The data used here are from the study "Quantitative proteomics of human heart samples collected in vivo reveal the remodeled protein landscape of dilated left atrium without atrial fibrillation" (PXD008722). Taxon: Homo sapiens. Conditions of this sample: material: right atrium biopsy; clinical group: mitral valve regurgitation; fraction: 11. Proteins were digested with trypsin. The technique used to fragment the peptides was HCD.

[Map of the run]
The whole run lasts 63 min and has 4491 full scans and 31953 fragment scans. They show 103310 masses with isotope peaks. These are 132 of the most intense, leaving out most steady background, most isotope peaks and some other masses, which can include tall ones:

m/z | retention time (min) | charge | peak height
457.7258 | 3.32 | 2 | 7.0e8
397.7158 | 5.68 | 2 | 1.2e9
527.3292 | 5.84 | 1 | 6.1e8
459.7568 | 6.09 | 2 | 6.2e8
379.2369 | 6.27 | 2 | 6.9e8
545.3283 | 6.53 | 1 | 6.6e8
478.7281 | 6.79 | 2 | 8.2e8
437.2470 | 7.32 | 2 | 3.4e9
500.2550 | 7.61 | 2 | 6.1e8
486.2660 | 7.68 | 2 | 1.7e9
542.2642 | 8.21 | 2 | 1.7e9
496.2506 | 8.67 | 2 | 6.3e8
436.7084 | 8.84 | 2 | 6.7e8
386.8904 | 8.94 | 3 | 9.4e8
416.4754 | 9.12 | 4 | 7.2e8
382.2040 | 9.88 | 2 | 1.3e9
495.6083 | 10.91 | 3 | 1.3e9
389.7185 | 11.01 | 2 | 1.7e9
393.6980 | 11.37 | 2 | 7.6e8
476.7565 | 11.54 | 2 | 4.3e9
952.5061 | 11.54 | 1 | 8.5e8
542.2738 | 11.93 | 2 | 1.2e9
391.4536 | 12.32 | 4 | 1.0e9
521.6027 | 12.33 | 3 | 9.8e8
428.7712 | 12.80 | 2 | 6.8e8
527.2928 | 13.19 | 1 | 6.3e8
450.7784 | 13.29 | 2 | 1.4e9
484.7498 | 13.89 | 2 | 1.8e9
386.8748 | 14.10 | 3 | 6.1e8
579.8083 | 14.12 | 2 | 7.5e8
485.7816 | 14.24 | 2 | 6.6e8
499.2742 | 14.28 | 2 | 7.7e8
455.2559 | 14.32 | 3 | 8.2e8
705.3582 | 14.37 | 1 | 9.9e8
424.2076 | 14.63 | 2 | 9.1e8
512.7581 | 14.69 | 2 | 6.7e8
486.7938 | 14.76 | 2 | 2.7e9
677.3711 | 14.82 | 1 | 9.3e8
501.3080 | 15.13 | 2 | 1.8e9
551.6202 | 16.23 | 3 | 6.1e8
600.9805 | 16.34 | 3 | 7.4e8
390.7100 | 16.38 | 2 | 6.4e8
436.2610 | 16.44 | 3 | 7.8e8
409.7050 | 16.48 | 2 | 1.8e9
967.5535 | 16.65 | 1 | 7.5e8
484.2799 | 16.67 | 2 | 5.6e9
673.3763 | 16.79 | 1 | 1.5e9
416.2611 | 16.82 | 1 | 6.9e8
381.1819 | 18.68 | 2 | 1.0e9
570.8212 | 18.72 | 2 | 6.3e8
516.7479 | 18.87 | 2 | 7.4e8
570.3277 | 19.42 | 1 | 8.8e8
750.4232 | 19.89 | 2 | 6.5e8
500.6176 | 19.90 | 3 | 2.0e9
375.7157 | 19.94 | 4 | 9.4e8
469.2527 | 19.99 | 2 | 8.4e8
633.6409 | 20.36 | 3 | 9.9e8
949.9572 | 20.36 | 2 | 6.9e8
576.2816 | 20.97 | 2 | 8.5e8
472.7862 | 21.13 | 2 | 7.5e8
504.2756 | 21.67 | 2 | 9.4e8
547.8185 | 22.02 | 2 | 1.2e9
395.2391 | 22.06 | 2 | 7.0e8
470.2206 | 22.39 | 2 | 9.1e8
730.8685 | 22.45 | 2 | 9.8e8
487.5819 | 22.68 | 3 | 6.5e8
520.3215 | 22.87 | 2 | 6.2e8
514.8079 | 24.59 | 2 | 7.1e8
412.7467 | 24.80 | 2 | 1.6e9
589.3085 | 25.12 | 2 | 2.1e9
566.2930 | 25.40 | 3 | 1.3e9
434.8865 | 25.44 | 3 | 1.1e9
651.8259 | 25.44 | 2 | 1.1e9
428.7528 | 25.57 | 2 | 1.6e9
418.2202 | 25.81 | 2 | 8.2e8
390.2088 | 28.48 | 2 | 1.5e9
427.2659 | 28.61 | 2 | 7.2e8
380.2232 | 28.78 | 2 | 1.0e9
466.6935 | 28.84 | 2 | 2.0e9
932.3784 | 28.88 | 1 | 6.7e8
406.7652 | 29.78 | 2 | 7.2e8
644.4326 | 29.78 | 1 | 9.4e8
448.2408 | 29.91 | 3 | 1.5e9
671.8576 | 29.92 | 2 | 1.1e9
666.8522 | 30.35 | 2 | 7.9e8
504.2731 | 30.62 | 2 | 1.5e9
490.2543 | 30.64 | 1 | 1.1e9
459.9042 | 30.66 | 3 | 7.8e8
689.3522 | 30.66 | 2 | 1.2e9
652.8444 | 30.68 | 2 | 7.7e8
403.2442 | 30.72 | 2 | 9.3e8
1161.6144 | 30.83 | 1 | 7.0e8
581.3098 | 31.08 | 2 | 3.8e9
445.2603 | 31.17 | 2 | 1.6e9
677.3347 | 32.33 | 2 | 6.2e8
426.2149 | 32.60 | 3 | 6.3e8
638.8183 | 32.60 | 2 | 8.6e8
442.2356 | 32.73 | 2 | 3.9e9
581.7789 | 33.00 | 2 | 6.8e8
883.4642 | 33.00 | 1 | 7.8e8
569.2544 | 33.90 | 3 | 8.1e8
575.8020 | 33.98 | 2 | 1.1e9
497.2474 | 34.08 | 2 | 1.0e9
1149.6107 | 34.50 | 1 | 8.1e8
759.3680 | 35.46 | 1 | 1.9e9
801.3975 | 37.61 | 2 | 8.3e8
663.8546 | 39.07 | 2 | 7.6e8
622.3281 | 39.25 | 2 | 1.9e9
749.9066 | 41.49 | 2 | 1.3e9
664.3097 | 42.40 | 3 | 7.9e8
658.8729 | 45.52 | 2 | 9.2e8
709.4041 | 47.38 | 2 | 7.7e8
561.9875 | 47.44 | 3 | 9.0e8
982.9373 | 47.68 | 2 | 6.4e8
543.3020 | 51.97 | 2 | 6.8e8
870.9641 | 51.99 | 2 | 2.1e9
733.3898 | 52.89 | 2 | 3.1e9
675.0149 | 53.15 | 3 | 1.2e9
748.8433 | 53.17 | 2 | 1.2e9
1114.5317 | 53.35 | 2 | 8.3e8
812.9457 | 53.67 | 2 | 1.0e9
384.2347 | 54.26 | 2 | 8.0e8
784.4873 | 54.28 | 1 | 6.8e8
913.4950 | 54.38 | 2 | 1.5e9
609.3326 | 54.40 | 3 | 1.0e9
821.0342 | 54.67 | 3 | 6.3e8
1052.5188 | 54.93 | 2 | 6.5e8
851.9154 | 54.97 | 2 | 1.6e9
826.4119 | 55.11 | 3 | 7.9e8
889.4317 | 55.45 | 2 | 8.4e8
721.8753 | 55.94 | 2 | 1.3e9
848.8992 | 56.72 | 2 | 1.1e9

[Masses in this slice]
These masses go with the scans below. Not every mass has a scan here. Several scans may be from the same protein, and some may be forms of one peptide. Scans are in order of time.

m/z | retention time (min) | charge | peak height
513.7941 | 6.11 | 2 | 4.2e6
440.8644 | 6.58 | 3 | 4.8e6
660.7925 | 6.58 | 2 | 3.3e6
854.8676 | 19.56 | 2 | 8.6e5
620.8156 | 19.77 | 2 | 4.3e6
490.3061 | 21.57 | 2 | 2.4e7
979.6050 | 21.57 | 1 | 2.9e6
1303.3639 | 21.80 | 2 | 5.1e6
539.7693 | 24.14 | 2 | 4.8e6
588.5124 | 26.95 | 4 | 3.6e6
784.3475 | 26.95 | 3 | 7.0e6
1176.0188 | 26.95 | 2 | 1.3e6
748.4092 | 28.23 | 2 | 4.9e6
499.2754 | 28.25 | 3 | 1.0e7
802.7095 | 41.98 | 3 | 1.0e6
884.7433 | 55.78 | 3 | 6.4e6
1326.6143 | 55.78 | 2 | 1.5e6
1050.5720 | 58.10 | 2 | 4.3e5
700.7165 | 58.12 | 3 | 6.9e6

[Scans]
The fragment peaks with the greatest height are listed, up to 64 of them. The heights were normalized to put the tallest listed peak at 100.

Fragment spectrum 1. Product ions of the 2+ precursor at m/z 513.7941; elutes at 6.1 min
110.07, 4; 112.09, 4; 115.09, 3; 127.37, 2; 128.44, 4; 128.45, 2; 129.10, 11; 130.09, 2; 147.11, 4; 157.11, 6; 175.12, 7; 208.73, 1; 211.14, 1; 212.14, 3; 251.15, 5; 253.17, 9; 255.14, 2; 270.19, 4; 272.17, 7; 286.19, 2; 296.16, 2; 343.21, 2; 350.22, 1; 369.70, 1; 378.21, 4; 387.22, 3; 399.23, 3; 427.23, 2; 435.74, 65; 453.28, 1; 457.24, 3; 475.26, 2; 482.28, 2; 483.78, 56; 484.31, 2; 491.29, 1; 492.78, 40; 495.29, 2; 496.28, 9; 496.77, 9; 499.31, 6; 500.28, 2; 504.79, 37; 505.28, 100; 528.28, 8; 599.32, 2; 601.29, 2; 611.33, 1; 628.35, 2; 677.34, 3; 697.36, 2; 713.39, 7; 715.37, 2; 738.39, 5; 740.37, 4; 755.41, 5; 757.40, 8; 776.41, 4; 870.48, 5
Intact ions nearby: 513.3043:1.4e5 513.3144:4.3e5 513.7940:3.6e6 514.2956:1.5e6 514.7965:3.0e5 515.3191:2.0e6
Sequence: LREEARPR [0.99]
Protein: LEM domain-containing protein 2 (LEMD2, Q8NC56)
Fragment ions:
112.09	imm(R-NH3)
157.11	y1-H2O
175.12	y1
253.17	b2-NH3
255.14	y2-NH3
270.19	b2
272.17	y2
369.70	b6-NH3^2
378.21	b6^2
399.23	b3
482.28	y4-NH3
499.31	y4
500.28	a4
504.79	parent-H2O^2
505.28	parent-NH3^2
528.28	b4
599.32	b5
611.33	y5-NH3
628.35	y5
738.39	b6-NH3
740.37	y6-NH3
755.41	b6
757.40	y6

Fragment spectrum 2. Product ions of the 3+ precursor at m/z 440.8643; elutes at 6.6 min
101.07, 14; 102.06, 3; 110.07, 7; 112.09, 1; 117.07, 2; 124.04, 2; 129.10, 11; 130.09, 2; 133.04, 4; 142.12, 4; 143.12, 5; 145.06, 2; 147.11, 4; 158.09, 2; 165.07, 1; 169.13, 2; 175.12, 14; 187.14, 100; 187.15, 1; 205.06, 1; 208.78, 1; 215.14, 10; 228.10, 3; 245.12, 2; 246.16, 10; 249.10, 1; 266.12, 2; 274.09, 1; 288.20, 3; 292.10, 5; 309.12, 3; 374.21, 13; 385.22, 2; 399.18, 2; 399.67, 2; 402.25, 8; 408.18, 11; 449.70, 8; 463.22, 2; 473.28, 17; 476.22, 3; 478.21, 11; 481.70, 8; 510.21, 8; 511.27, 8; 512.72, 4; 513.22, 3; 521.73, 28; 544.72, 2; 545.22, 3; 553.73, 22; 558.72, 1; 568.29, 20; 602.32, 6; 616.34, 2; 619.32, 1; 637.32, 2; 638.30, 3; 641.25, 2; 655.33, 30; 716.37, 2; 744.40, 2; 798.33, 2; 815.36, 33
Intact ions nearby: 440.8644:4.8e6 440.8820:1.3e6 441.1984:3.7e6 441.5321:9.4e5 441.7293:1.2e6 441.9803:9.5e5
Sequence: TLSGM[+15.9949]C[+57.0215]SGHQAR [0.99]
Protein: Protein unc-45 homolog B (UNC45B, Q8IWX7)
Fragment ions:
101.07	imm(Q)
110.07	imm(H)
112.09	imm(R-NH3)
117.07	internal-SG-CO
133.04	imm(C(cam))
145.06	internal-SG
158.09	y1-NH3
175.12	y1
187.14	a2
205.06	internal-GM[+15.9949]
215.14	b2
246.16	y2
266.12	internal-HQ
274.09	internal-SGM[+15.9949]-H2O
292.10	internal-SGM[+15.9949]
374.21	y3
399.18	y7-H2O^2
399.67	y7-NH3^2
408.18	y7^2
449.70	y8-CH4SO^2
478.21	y9-CH4SO^2
481.70	y8^2
510.21	y9^2
511.27	y4
521.73	y10-CH4SO^2
544.72	y10-H2O^2
545.22	y10-H2O^2 M+1
553.73	y10^2
568.29	y5
637.32	y6-H2O
638.30	y6-NH3
655.33	y6
798.33	y7-NH3
815.36	y7

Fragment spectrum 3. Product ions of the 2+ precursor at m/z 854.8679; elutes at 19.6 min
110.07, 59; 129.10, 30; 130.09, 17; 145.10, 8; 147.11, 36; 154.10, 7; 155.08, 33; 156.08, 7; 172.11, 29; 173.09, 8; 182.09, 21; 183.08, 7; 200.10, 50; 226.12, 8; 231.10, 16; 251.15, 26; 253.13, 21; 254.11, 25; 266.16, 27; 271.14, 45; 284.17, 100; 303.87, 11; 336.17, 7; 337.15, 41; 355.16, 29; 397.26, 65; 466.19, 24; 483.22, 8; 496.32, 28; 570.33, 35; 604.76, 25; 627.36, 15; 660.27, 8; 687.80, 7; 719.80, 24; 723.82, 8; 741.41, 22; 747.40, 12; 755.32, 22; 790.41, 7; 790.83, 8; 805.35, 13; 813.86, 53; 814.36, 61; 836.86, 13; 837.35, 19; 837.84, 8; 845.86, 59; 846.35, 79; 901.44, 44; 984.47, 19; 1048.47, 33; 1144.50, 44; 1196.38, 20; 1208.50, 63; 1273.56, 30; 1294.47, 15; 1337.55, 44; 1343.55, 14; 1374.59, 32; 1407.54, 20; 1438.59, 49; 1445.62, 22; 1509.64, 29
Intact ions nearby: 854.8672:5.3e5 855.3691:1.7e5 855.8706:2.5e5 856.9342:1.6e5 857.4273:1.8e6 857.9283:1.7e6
Sequence: QAATEC[+57.0215]M[+15.9949]C[+57.0215]NMVLHK [0.99]
Protein: Protein unc-45 homolog B (UNC45B, Q8IWX7)
Fragment ions:
110.07	imm(H)
129.10	y1-H2O
130.09	y1-NH3
145.10	internal-AT-CO
147.11	y1
155.08	internal-AT-H2O
172.11	a2
173.09	internal-AT
182.09	b2-H2O
183.08	b2-NH3
200.10	b2
231.10	internal-TE
251.15	internal-LH
253.13	b3-H2O
254.11	b3-NH3
266.16	y2-H2O
271.14	b3
284.17	y2
355.16	b4-NH3
397.26	y3
483.22	b5-H2O
496.32	y4
604.76	y9^2
627.36	y5
660.27	y10-H2O^2
687.80	y11-CH4SO^2
719.80	y11^2
741.41	y6
755.32	y12^2
790.83	y13^2
845.86	parent-H2O^2
846.35	parent-NH3^2
901.44	y7
984.47	y8-CH4SO
1048.47	y8
1144.50	y9-CH4SO
1196.38	b10-NH3
1208.50	y9
1294.47	b11-H2O
1337.55	y10
1374.59	y11-CH4SO
1407.54	b12-H2O
1438.59	y11
1445.62	y12-CH4SO
1509.64	y12

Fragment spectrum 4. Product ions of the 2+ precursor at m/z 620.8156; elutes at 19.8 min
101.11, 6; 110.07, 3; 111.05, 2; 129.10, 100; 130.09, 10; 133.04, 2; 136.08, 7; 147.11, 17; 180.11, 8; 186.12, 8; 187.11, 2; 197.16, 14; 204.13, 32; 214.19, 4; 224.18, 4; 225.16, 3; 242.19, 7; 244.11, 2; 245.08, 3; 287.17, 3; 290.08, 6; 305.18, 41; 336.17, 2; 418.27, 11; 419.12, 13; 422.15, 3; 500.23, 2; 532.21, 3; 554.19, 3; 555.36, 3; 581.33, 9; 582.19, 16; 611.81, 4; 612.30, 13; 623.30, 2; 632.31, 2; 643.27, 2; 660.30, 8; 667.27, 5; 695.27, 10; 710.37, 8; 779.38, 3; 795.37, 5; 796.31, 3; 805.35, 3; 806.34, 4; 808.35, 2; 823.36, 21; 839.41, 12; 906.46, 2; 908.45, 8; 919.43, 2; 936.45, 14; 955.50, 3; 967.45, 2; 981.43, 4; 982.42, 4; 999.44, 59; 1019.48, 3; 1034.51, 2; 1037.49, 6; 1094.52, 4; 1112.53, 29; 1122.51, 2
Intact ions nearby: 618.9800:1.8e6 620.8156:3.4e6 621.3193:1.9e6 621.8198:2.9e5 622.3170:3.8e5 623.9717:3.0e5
Sequence: KIC[+57.0215]EEYITGK [0.99]
Protein: Protein unc-45 homolog B (UNC45B, Q8IWX7)
Fragment ions:
101.11	a1
129.10	y1-H2O
130.09	y1-NH3
133.04	imm(C(cam))
136.08	imm(Y)
147.11	y1
186.12	y2-H2O
187.11	y2-NH3
204.13	y2
214.19	a2
224.18	b2-H2O
225.16	b2-NH3
242.19	b2
287.17	y3-H2O
290.08	internal-C[+57.0215]E
305.18	y3
418.27	y4
419.12	internal-C[+57.0215]EE
422.15	internal-EEY
500.23	y8^2
532.21	internal-IC[+57.0215]EE
581.33	y5
582.19	internal-C[+57.0215]EEY
611.81	parent-H2O^2
612.30	parent-NH3^2
632.31	a5
643.27	b5-NH3
660.30	b5
710.37	y6
795.37	a6
805.35	b6-H2O
806.34	b6-NH3
823.36	b6
839.41	y7
908.45	a7
936.45	b7
981.43	y8-H2O
982.42	y8-NH3
999.44	y8
1019.48	b8-H2O
1037.49	b8
1094.52	b9
1112.53	y9

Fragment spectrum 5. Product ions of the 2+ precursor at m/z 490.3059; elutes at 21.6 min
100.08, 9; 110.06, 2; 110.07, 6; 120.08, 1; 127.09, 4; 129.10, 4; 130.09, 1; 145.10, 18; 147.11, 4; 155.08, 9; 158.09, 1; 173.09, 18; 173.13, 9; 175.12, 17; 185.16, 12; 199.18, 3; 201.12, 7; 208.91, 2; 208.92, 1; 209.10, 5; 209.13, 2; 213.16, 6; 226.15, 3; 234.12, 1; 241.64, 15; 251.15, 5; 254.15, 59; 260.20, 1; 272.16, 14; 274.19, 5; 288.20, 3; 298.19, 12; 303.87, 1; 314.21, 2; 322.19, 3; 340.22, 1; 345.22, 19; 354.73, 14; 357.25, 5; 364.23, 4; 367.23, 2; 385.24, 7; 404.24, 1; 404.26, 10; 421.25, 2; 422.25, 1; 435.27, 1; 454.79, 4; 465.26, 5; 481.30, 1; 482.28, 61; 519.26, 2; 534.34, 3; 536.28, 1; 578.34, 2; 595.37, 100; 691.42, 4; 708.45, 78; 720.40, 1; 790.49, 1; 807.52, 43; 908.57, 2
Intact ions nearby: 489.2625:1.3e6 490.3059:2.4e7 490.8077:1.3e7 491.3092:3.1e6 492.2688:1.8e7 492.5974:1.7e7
Sequence: ATVILHAVR [0.99]
Protein: Protein unc-45 homolog B (UNC45B, Q8IWX7)
Fragment ions:
110.07	imm(H)
145.10	a2
155.08	b2-H2O
158.09	y1-NH3
173.09	b2
173.13	internal-TV-CO
175.12	y1
185.16	internal-VI-CO
201.12	internal-TV
209.10	internal-HA
213.16	internal-VI
241.64	y4^2
251.15	internal-LH
254.15	b3-H2O
272.16	b3
274.19	y2
298.19	y5^2
314.21	internal-TVI
322.19	internal-LHA
345.22	y3
354.73	y6^2
357.25	a4
364.23	internal-ILH
367.23	b4-H2O
385.24	b4
404.26	y7^2
421.25	internal-LHAV
435.27	internal-ILHA
454.79	y8^2
465.26	y4-NH3
481.30	parent-H2O^2
482.28	y4
578.34	y5-NH3
595.37	y5
691.42	y6-NH3
708.45	y6
790.49	y7-NH3
807.52	y7
908.57	y8

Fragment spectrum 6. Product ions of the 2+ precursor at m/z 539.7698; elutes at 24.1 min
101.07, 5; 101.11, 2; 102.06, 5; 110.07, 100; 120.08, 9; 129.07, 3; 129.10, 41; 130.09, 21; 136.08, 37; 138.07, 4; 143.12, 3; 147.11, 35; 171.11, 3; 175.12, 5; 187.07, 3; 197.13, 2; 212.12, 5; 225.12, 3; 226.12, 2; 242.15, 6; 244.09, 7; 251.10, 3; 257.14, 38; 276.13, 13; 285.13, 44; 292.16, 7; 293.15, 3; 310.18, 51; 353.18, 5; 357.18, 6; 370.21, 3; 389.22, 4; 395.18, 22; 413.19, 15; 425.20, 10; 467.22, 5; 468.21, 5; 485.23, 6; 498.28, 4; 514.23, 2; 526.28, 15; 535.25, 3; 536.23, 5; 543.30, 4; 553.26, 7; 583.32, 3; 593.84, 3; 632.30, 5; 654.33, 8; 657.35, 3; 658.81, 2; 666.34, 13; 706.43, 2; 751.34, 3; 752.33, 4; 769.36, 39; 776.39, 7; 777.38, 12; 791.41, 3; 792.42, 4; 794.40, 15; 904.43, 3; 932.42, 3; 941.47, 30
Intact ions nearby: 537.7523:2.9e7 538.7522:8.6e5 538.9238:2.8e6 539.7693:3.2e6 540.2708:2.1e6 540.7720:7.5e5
Sequence: HFQLQDYK [0.99]
Protein: Protein unc-45 homolog B (UNC45B, Q8IWX7)
Fragment ions:
101.07	imm(Q)
101.11	imm(K)
110.07	imm(H)
120.08	imm(F)
129.10	y1-H2O
130.09	y1-NH3
136.08	imm(Y)
147.11	y1
242.15	internal-QL
244.09	internal-QD
257.14	a2
276.13	internal-FQ
285.13	b2
292.16	y2-H2O
293.15	y2-NH3
310.18	y2
357.18	internal-LQD
370.21	internal-QLQ
389.22	internal-FQL
395.18	b3-H2O
413.19	b3
425.20	y3
485.23	internal-QLQD
498.28	a4
526.28	b4
535.25	y4-H2O
536.23	y4-NH3
553.26	y4
654.33	b5
666.34	y5
751.34	b6-H2O
752.33	b6-NH3
769.36	b6
776.39	y6-H2O
777.38	y6-NH3
794.40	y6
904.43	a7
932.42	b7
941.47	y7

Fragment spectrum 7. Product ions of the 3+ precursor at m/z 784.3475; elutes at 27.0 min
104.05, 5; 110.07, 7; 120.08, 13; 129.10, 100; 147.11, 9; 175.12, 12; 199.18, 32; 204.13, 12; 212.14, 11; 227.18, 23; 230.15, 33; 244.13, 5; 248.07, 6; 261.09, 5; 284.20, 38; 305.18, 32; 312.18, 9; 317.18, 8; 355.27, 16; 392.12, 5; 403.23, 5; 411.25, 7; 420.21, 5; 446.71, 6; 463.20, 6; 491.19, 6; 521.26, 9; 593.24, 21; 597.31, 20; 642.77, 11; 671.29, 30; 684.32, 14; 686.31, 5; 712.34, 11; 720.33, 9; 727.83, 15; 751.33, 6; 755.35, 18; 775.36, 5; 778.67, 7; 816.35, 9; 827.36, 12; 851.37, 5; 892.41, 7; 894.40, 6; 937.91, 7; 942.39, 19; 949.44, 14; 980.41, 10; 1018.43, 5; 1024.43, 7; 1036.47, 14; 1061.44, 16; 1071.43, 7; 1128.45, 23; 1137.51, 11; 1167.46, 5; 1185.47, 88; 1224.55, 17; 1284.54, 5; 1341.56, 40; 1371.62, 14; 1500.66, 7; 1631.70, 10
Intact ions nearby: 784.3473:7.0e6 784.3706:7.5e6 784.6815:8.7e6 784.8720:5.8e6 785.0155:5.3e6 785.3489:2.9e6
Sequence: TKSC[+57.0215]SGVMEFSTSGHAYTDTGK [0.99]
Protein: a variant or close relative of Non-selective voltage-gated ion channel VDAC3 (VDAC3, Q9Y277)
Fragment ions:
104.05	imm(M)
110.07	imm(H)
120.08	imm(F)
129.10	y1-H2O
147.11	y1
204.13	y2
212.14	b2-H2O
230.15	b2
244.13	internal-SGV
305.18	y3
317.18	b3
392.12	internal-SC[+57.0215]SG
420.21	y4
446.71	y8^2
463.20	internal-KSC[+57.0215]S
521.26	y5
684.32	y6
686.31	y13^2
720.33	b7
755.35	y7
778.67	parent-NH3^3
816.35	y15^2
851.37	b8
892.41	y8
894.40	y17^2
937.91	y18^2
949.44	y9
980.41	b9
1036.47	y10
1061.44	y20^2
1137.51	y11
1224.55	y12
1371.62	y13
1500.66	y14
1631.70	y15
Likely interfering peptide: ILGVGGEDDDGEVHR (2+), giving y1 175.12, b2 227.18, b3 284.20, y2 312.18, y3 411.25, y5 597.31, y6 712.34, y7 827.36, y8 942.39, y9 1071.43, y10 1128.45, y11 1185.47, y12 1284.54, y13 1341.56

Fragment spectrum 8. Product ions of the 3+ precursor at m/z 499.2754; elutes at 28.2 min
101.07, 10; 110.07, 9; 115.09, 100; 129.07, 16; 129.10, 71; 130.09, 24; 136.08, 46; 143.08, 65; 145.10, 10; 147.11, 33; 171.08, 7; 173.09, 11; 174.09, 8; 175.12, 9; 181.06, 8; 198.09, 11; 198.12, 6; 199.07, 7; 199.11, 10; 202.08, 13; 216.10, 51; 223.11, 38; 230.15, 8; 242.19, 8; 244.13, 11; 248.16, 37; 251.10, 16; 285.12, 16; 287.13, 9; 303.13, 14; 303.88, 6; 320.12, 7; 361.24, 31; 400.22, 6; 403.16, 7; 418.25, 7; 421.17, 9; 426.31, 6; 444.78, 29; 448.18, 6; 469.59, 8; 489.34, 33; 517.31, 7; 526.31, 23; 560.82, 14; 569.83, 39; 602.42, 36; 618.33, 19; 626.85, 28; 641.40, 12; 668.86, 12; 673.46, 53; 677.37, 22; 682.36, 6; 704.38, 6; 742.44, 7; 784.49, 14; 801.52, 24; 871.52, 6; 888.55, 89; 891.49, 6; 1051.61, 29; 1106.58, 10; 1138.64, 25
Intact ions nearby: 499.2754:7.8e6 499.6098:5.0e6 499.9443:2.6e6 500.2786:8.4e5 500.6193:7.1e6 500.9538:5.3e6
Sequence: AATNSYSQALKLTK [0.99]
Protein: Protein unc-45 homolog B (UNC45B, Q8IWX7)
Fragment ions:
101.07	imm(Q)
115.09	a2
129.10	y1-H2O
130.09	y1-NH3
136.08	imm(Y)
143.08	b2
145.10	internal-AT-CO
147.11	y1
173.09	internal-AT
174.09	internal-NS-CO
198.09	internal-TN-H2O
202.08	internal-NS
216.10	internal-TN
223.11	internal-SY-CO
230.15	y2-H2O
242.19	internal-LK
244.13	b3
248.16	y2
251.10	internal-SY
285.12	internal-TNS-H2O
287.13	internal-ATN
303.13	internal-TNS
361.24	y3
400.22	internal-SQAL
426.31	internal-ALKL
444.78	y8^2
489.34	y4
517.31	y9-H2O^2
526.31	y9^2
560.82	y10-H2O^2
569.83	y10^2
602.42	y5
618.33	y11-NH3^2
626.85	y11^2
668.86	y12-NH3^2
673.46	y6
677.37	y12^2
704.38	y13-NH3^2
784.49	y7-NH3
801.52	y7
871.52	y8-NH3
888.55	y8
1051.61	y9
1138.64	y10

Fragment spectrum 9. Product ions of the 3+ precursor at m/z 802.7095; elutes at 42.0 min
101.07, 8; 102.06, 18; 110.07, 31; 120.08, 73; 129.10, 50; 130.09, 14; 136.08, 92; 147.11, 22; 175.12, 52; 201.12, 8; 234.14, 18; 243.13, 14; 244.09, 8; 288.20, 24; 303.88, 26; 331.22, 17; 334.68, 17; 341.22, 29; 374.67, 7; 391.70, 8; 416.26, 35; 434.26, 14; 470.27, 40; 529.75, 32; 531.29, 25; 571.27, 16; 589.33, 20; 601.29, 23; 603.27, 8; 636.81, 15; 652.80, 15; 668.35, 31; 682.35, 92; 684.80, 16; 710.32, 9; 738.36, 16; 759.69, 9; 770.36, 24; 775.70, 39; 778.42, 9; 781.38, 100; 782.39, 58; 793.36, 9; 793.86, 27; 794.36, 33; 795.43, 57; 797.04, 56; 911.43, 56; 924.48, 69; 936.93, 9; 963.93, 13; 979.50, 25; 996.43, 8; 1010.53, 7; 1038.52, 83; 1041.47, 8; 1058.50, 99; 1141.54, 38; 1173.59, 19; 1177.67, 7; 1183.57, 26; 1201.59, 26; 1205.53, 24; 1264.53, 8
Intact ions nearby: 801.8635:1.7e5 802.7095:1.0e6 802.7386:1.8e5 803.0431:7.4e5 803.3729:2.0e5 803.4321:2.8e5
Sequence: ERALPDIENYM[+15.9949]FENHDQLR [0.99]
Protein: Protein unc-45 homolog B (UNC45B, Q8IWX7)
Fragment ions:
101.07	imm(Q)
102.06	a1
110.07	imm(H)
120.08	imm(F)
136.08	imm(Y)
175.12	y1
243.13	internal-IE
244.09	internal-EN
288.20	y2
334.68	y5^2
391.70	y6^2
416.26	y3
470.27	b4
529.75	y8^2
531.29	y4
571.27	y9-CH4SO^2
601.29	b10^2
603.27	y9^2
652.80	y10-CH4SO^2
668.35	y5
682.35	b6
684.80	y10^2
759.69	y18^3
781.38	parent-CH4SO^3
782.39	y6
795.43	b7
797.04	parent-NH3^3
911.43	y7
924.48	b8
1010.53	a9
1038.52	b9
1041.47	y8-NH3
1058.50	y8
1141.54	y9-CH4SO
1173.59	a10
1183.57	b10-H2O
1201.59	b10
1205.53	y9

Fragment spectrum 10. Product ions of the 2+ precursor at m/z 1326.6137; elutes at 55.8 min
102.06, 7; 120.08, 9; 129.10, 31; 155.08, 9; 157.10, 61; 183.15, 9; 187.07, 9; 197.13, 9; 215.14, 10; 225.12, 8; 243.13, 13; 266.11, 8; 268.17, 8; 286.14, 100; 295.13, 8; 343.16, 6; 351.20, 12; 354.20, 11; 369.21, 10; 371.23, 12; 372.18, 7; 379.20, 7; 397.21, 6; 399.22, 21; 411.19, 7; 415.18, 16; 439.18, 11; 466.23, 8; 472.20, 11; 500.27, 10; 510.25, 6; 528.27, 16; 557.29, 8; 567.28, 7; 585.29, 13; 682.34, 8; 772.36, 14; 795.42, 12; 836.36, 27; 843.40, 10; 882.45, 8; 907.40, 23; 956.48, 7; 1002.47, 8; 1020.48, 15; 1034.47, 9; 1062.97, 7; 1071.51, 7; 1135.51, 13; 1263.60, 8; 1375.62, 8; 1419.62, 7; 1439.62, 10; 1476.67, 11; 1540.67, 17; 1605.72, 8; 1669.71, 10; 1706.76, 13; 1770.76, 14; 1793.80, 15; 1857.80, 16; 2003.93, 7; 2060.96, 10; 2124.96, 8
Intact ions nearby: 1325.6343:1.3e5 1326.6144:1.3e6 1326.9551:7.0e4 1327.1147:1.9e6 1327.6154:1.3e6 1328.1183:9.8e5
Sequence: GVEIEGPLSTETNW[+3.9949]DIAHM[+15.9949]ISGFE [0.85]
Protein: Proteasome subunit beta type-4 (PSMB4, P28070)
Fragment ions:
102.06	imm(E)
120.08	imm(F)
129.10	a2
155.08	internal-GP
157.10	b2
187.07	internal-EG
215.14	internal-EI-CO
225.12	internal-EI-H2O
243.13	internal-EI
268.17	internal-GPL
286.14	b3
295.13	y2
371.23	a4
372.18	internal-EIE
397.21	internal-IEGP
399.22	b4
439.18	y4
500.27	a5
510.25	b5-H2O
528.27	b5
557.29	a6
567.28	b6-H2O
585.29	b6
682.34	b7
772.36	y7-CH4SO
795.42	b8
836.36	y7
843.40	y8-CH4SO
882.45	b9
907.40	y8
956.48	y9-CH4SO
1002.47	y9-H2O
1020.48	y9
1034.47	y18^2
1062.97	y19^2
1071.51	y10-CH4SO
1135.51	y10
1375.62	y12-CH4SO
1439.62	y12
1476.67	y13-CH4SO
1540.67	y13
1605.72	y14-CH4SO
1669.71	y14
1706.76	y15-CH4SO
1770.76	y15
1793.80	y16-CH4SO
1857.80	y16
2003.93	y18-CH4SO
2060.96	y19-CH4SO
2124.96	y19

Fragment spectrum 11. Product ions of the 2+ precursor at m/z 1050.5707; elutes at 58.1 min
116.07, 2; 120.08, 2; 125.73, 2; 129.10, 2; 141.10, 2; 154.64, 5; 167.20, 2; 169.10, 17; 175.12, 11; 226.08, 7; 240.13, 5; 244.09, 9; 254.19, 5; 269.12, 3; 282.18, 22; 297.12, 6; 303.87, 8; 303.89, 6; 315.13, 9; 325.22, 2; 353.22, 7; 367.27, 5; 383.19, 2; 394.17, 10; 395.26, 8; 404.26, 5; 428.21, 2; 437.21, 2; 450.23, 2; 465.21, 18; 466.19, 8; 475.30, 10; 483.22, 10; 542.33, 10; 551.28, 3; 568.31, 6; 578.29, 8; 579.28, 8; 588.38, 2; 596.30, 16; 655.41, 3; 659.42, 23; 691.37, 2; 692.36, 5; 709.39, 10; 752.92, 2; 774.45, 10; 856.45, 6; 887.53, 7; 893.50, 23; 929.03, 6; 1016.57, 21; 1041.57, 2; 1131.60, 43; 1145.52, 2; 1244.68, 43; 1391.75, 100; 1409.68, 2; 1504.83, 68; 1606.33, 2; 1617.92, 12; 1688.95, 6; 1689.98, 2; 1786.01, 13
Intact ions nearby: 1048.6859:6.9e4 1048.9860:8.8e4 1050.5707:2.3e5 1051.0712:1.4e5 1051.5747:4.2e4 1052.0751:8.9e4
Sequence: ENAPAIIFIDEIDAIATKR [0.99]
Protein: 26S proteasome regulatory subunit 6B (PSMC4, P43686)
Fragment ions:
120.08	imm(F)
141.10	internal-AP-CO
169.10	internal-AP
175.12	y1
226.08	b2-H2O
240.13	internal-APA
244.09	b2
282.18	internal-PAI
297.12	b3-H2O
315.13	b3
353.22	internal-APAI
394.17	b4-H2O
395.26	internal-PAII
404.26	y3
465.21	b5-H2O
466.19	b5-NH3
475.30	y4
483.22	b5
542.33	internal-PAIIF
568.31	a6
578.29	b6-H2O
579.28	b6-NH3
588.38	y5
596.30	b6
655.41	internal-PAIIFI
659.42	y6
691.37	b7-H2O
692.36	b7-NH3
709.39	b7
752.92	y13^2
774.45	y7
856.45	b8
887.53	y8
893.50	y16^2
929.03	y17^2
1016.57	y9
1041.57	parent-H2O^2
1131.60	y10
1244.68	y11
1391.75	y12
1504.83	y13
1617.92	y14
1688.95	y15
1786.01	y16

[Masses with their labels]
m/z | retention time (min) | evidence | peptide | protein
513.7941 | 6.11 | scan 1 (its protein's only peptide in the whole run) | LREEARPR | LEMD2 (rests on one peptide)
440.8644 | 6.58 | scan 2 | TLSGM[+15.9949]C[+57.0215]SGHQAR | UNC45B
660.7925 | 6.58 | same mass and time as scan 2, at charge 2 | TLSGM[+15.9949]C[+57.0215]SGHQAR | UNC45B
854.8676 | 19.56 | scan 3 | QAATEC[+57.0215]M[+15.9949]C[+57.0215]NMVLHK | UNC45B
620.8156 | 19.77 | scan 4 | KIC[+57.0215]EEYITGK | UNC45B
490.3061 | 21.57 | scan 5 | ATVILHAVR | UNC45B
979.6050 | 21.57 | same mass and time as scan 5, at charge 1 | ATVILHAVR | UNC45B
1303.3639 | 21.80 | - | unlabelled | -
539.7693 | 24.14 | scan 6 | HFQLQDYK | UNC45B
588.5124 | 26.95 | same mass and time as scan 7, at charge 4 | TKSC[+57.0215]SGVMEFSTSGHAYTDTGK | a variant or close relative of VDAC3
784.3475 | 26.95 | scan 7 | TKSC[+57.0215]SGVMEFSTSGHAYTDTGK | a variant or close relative of VDAC3
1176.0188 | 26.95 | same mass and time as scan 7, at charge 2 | TKSC[+57.0215]SGVMEFSTSGHAYTDTGK | a variant or close relative of VDAC3
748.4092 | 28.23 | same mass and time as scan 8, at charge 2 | AATNSYSQALKLTK | UNC45B
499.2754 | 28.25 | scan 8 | AATNSYSQALKLTK | UNC45B
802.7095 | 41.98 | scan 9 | ERALPDIENYM[+15.9949]FENHDQLR | UNC45B
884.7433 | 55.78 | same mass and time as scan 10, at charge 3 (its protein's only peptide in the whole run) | GVEIEGPLSTETNW[+3.9949]DIAHM[+15.9949]ISGFE | PSMB4 (rests on one peptide)
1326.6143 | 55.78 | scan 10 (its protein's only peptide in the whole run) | GVEIEGPLSTETNW[+3.9949]DIAHM[+15.9949]ISGFE | PSMB4 (rests on one peptide)
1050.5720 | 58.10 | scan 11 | ENAPAIIFIDEIDAIATKR | PSMC4
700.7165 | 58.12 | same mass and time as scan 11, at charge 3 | ENAPAIIFIDEIDAIATKR | PSMC4

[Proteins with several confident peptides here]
- Scans 2, 3, 4, 5, 6, 8 and 9: 7 peptides of Protein unc-45 homolog B (UNC45B, Q8IWX7). These scans cover residues 16-37, 202-222, 377-386 and 760-792 of its 931 residues.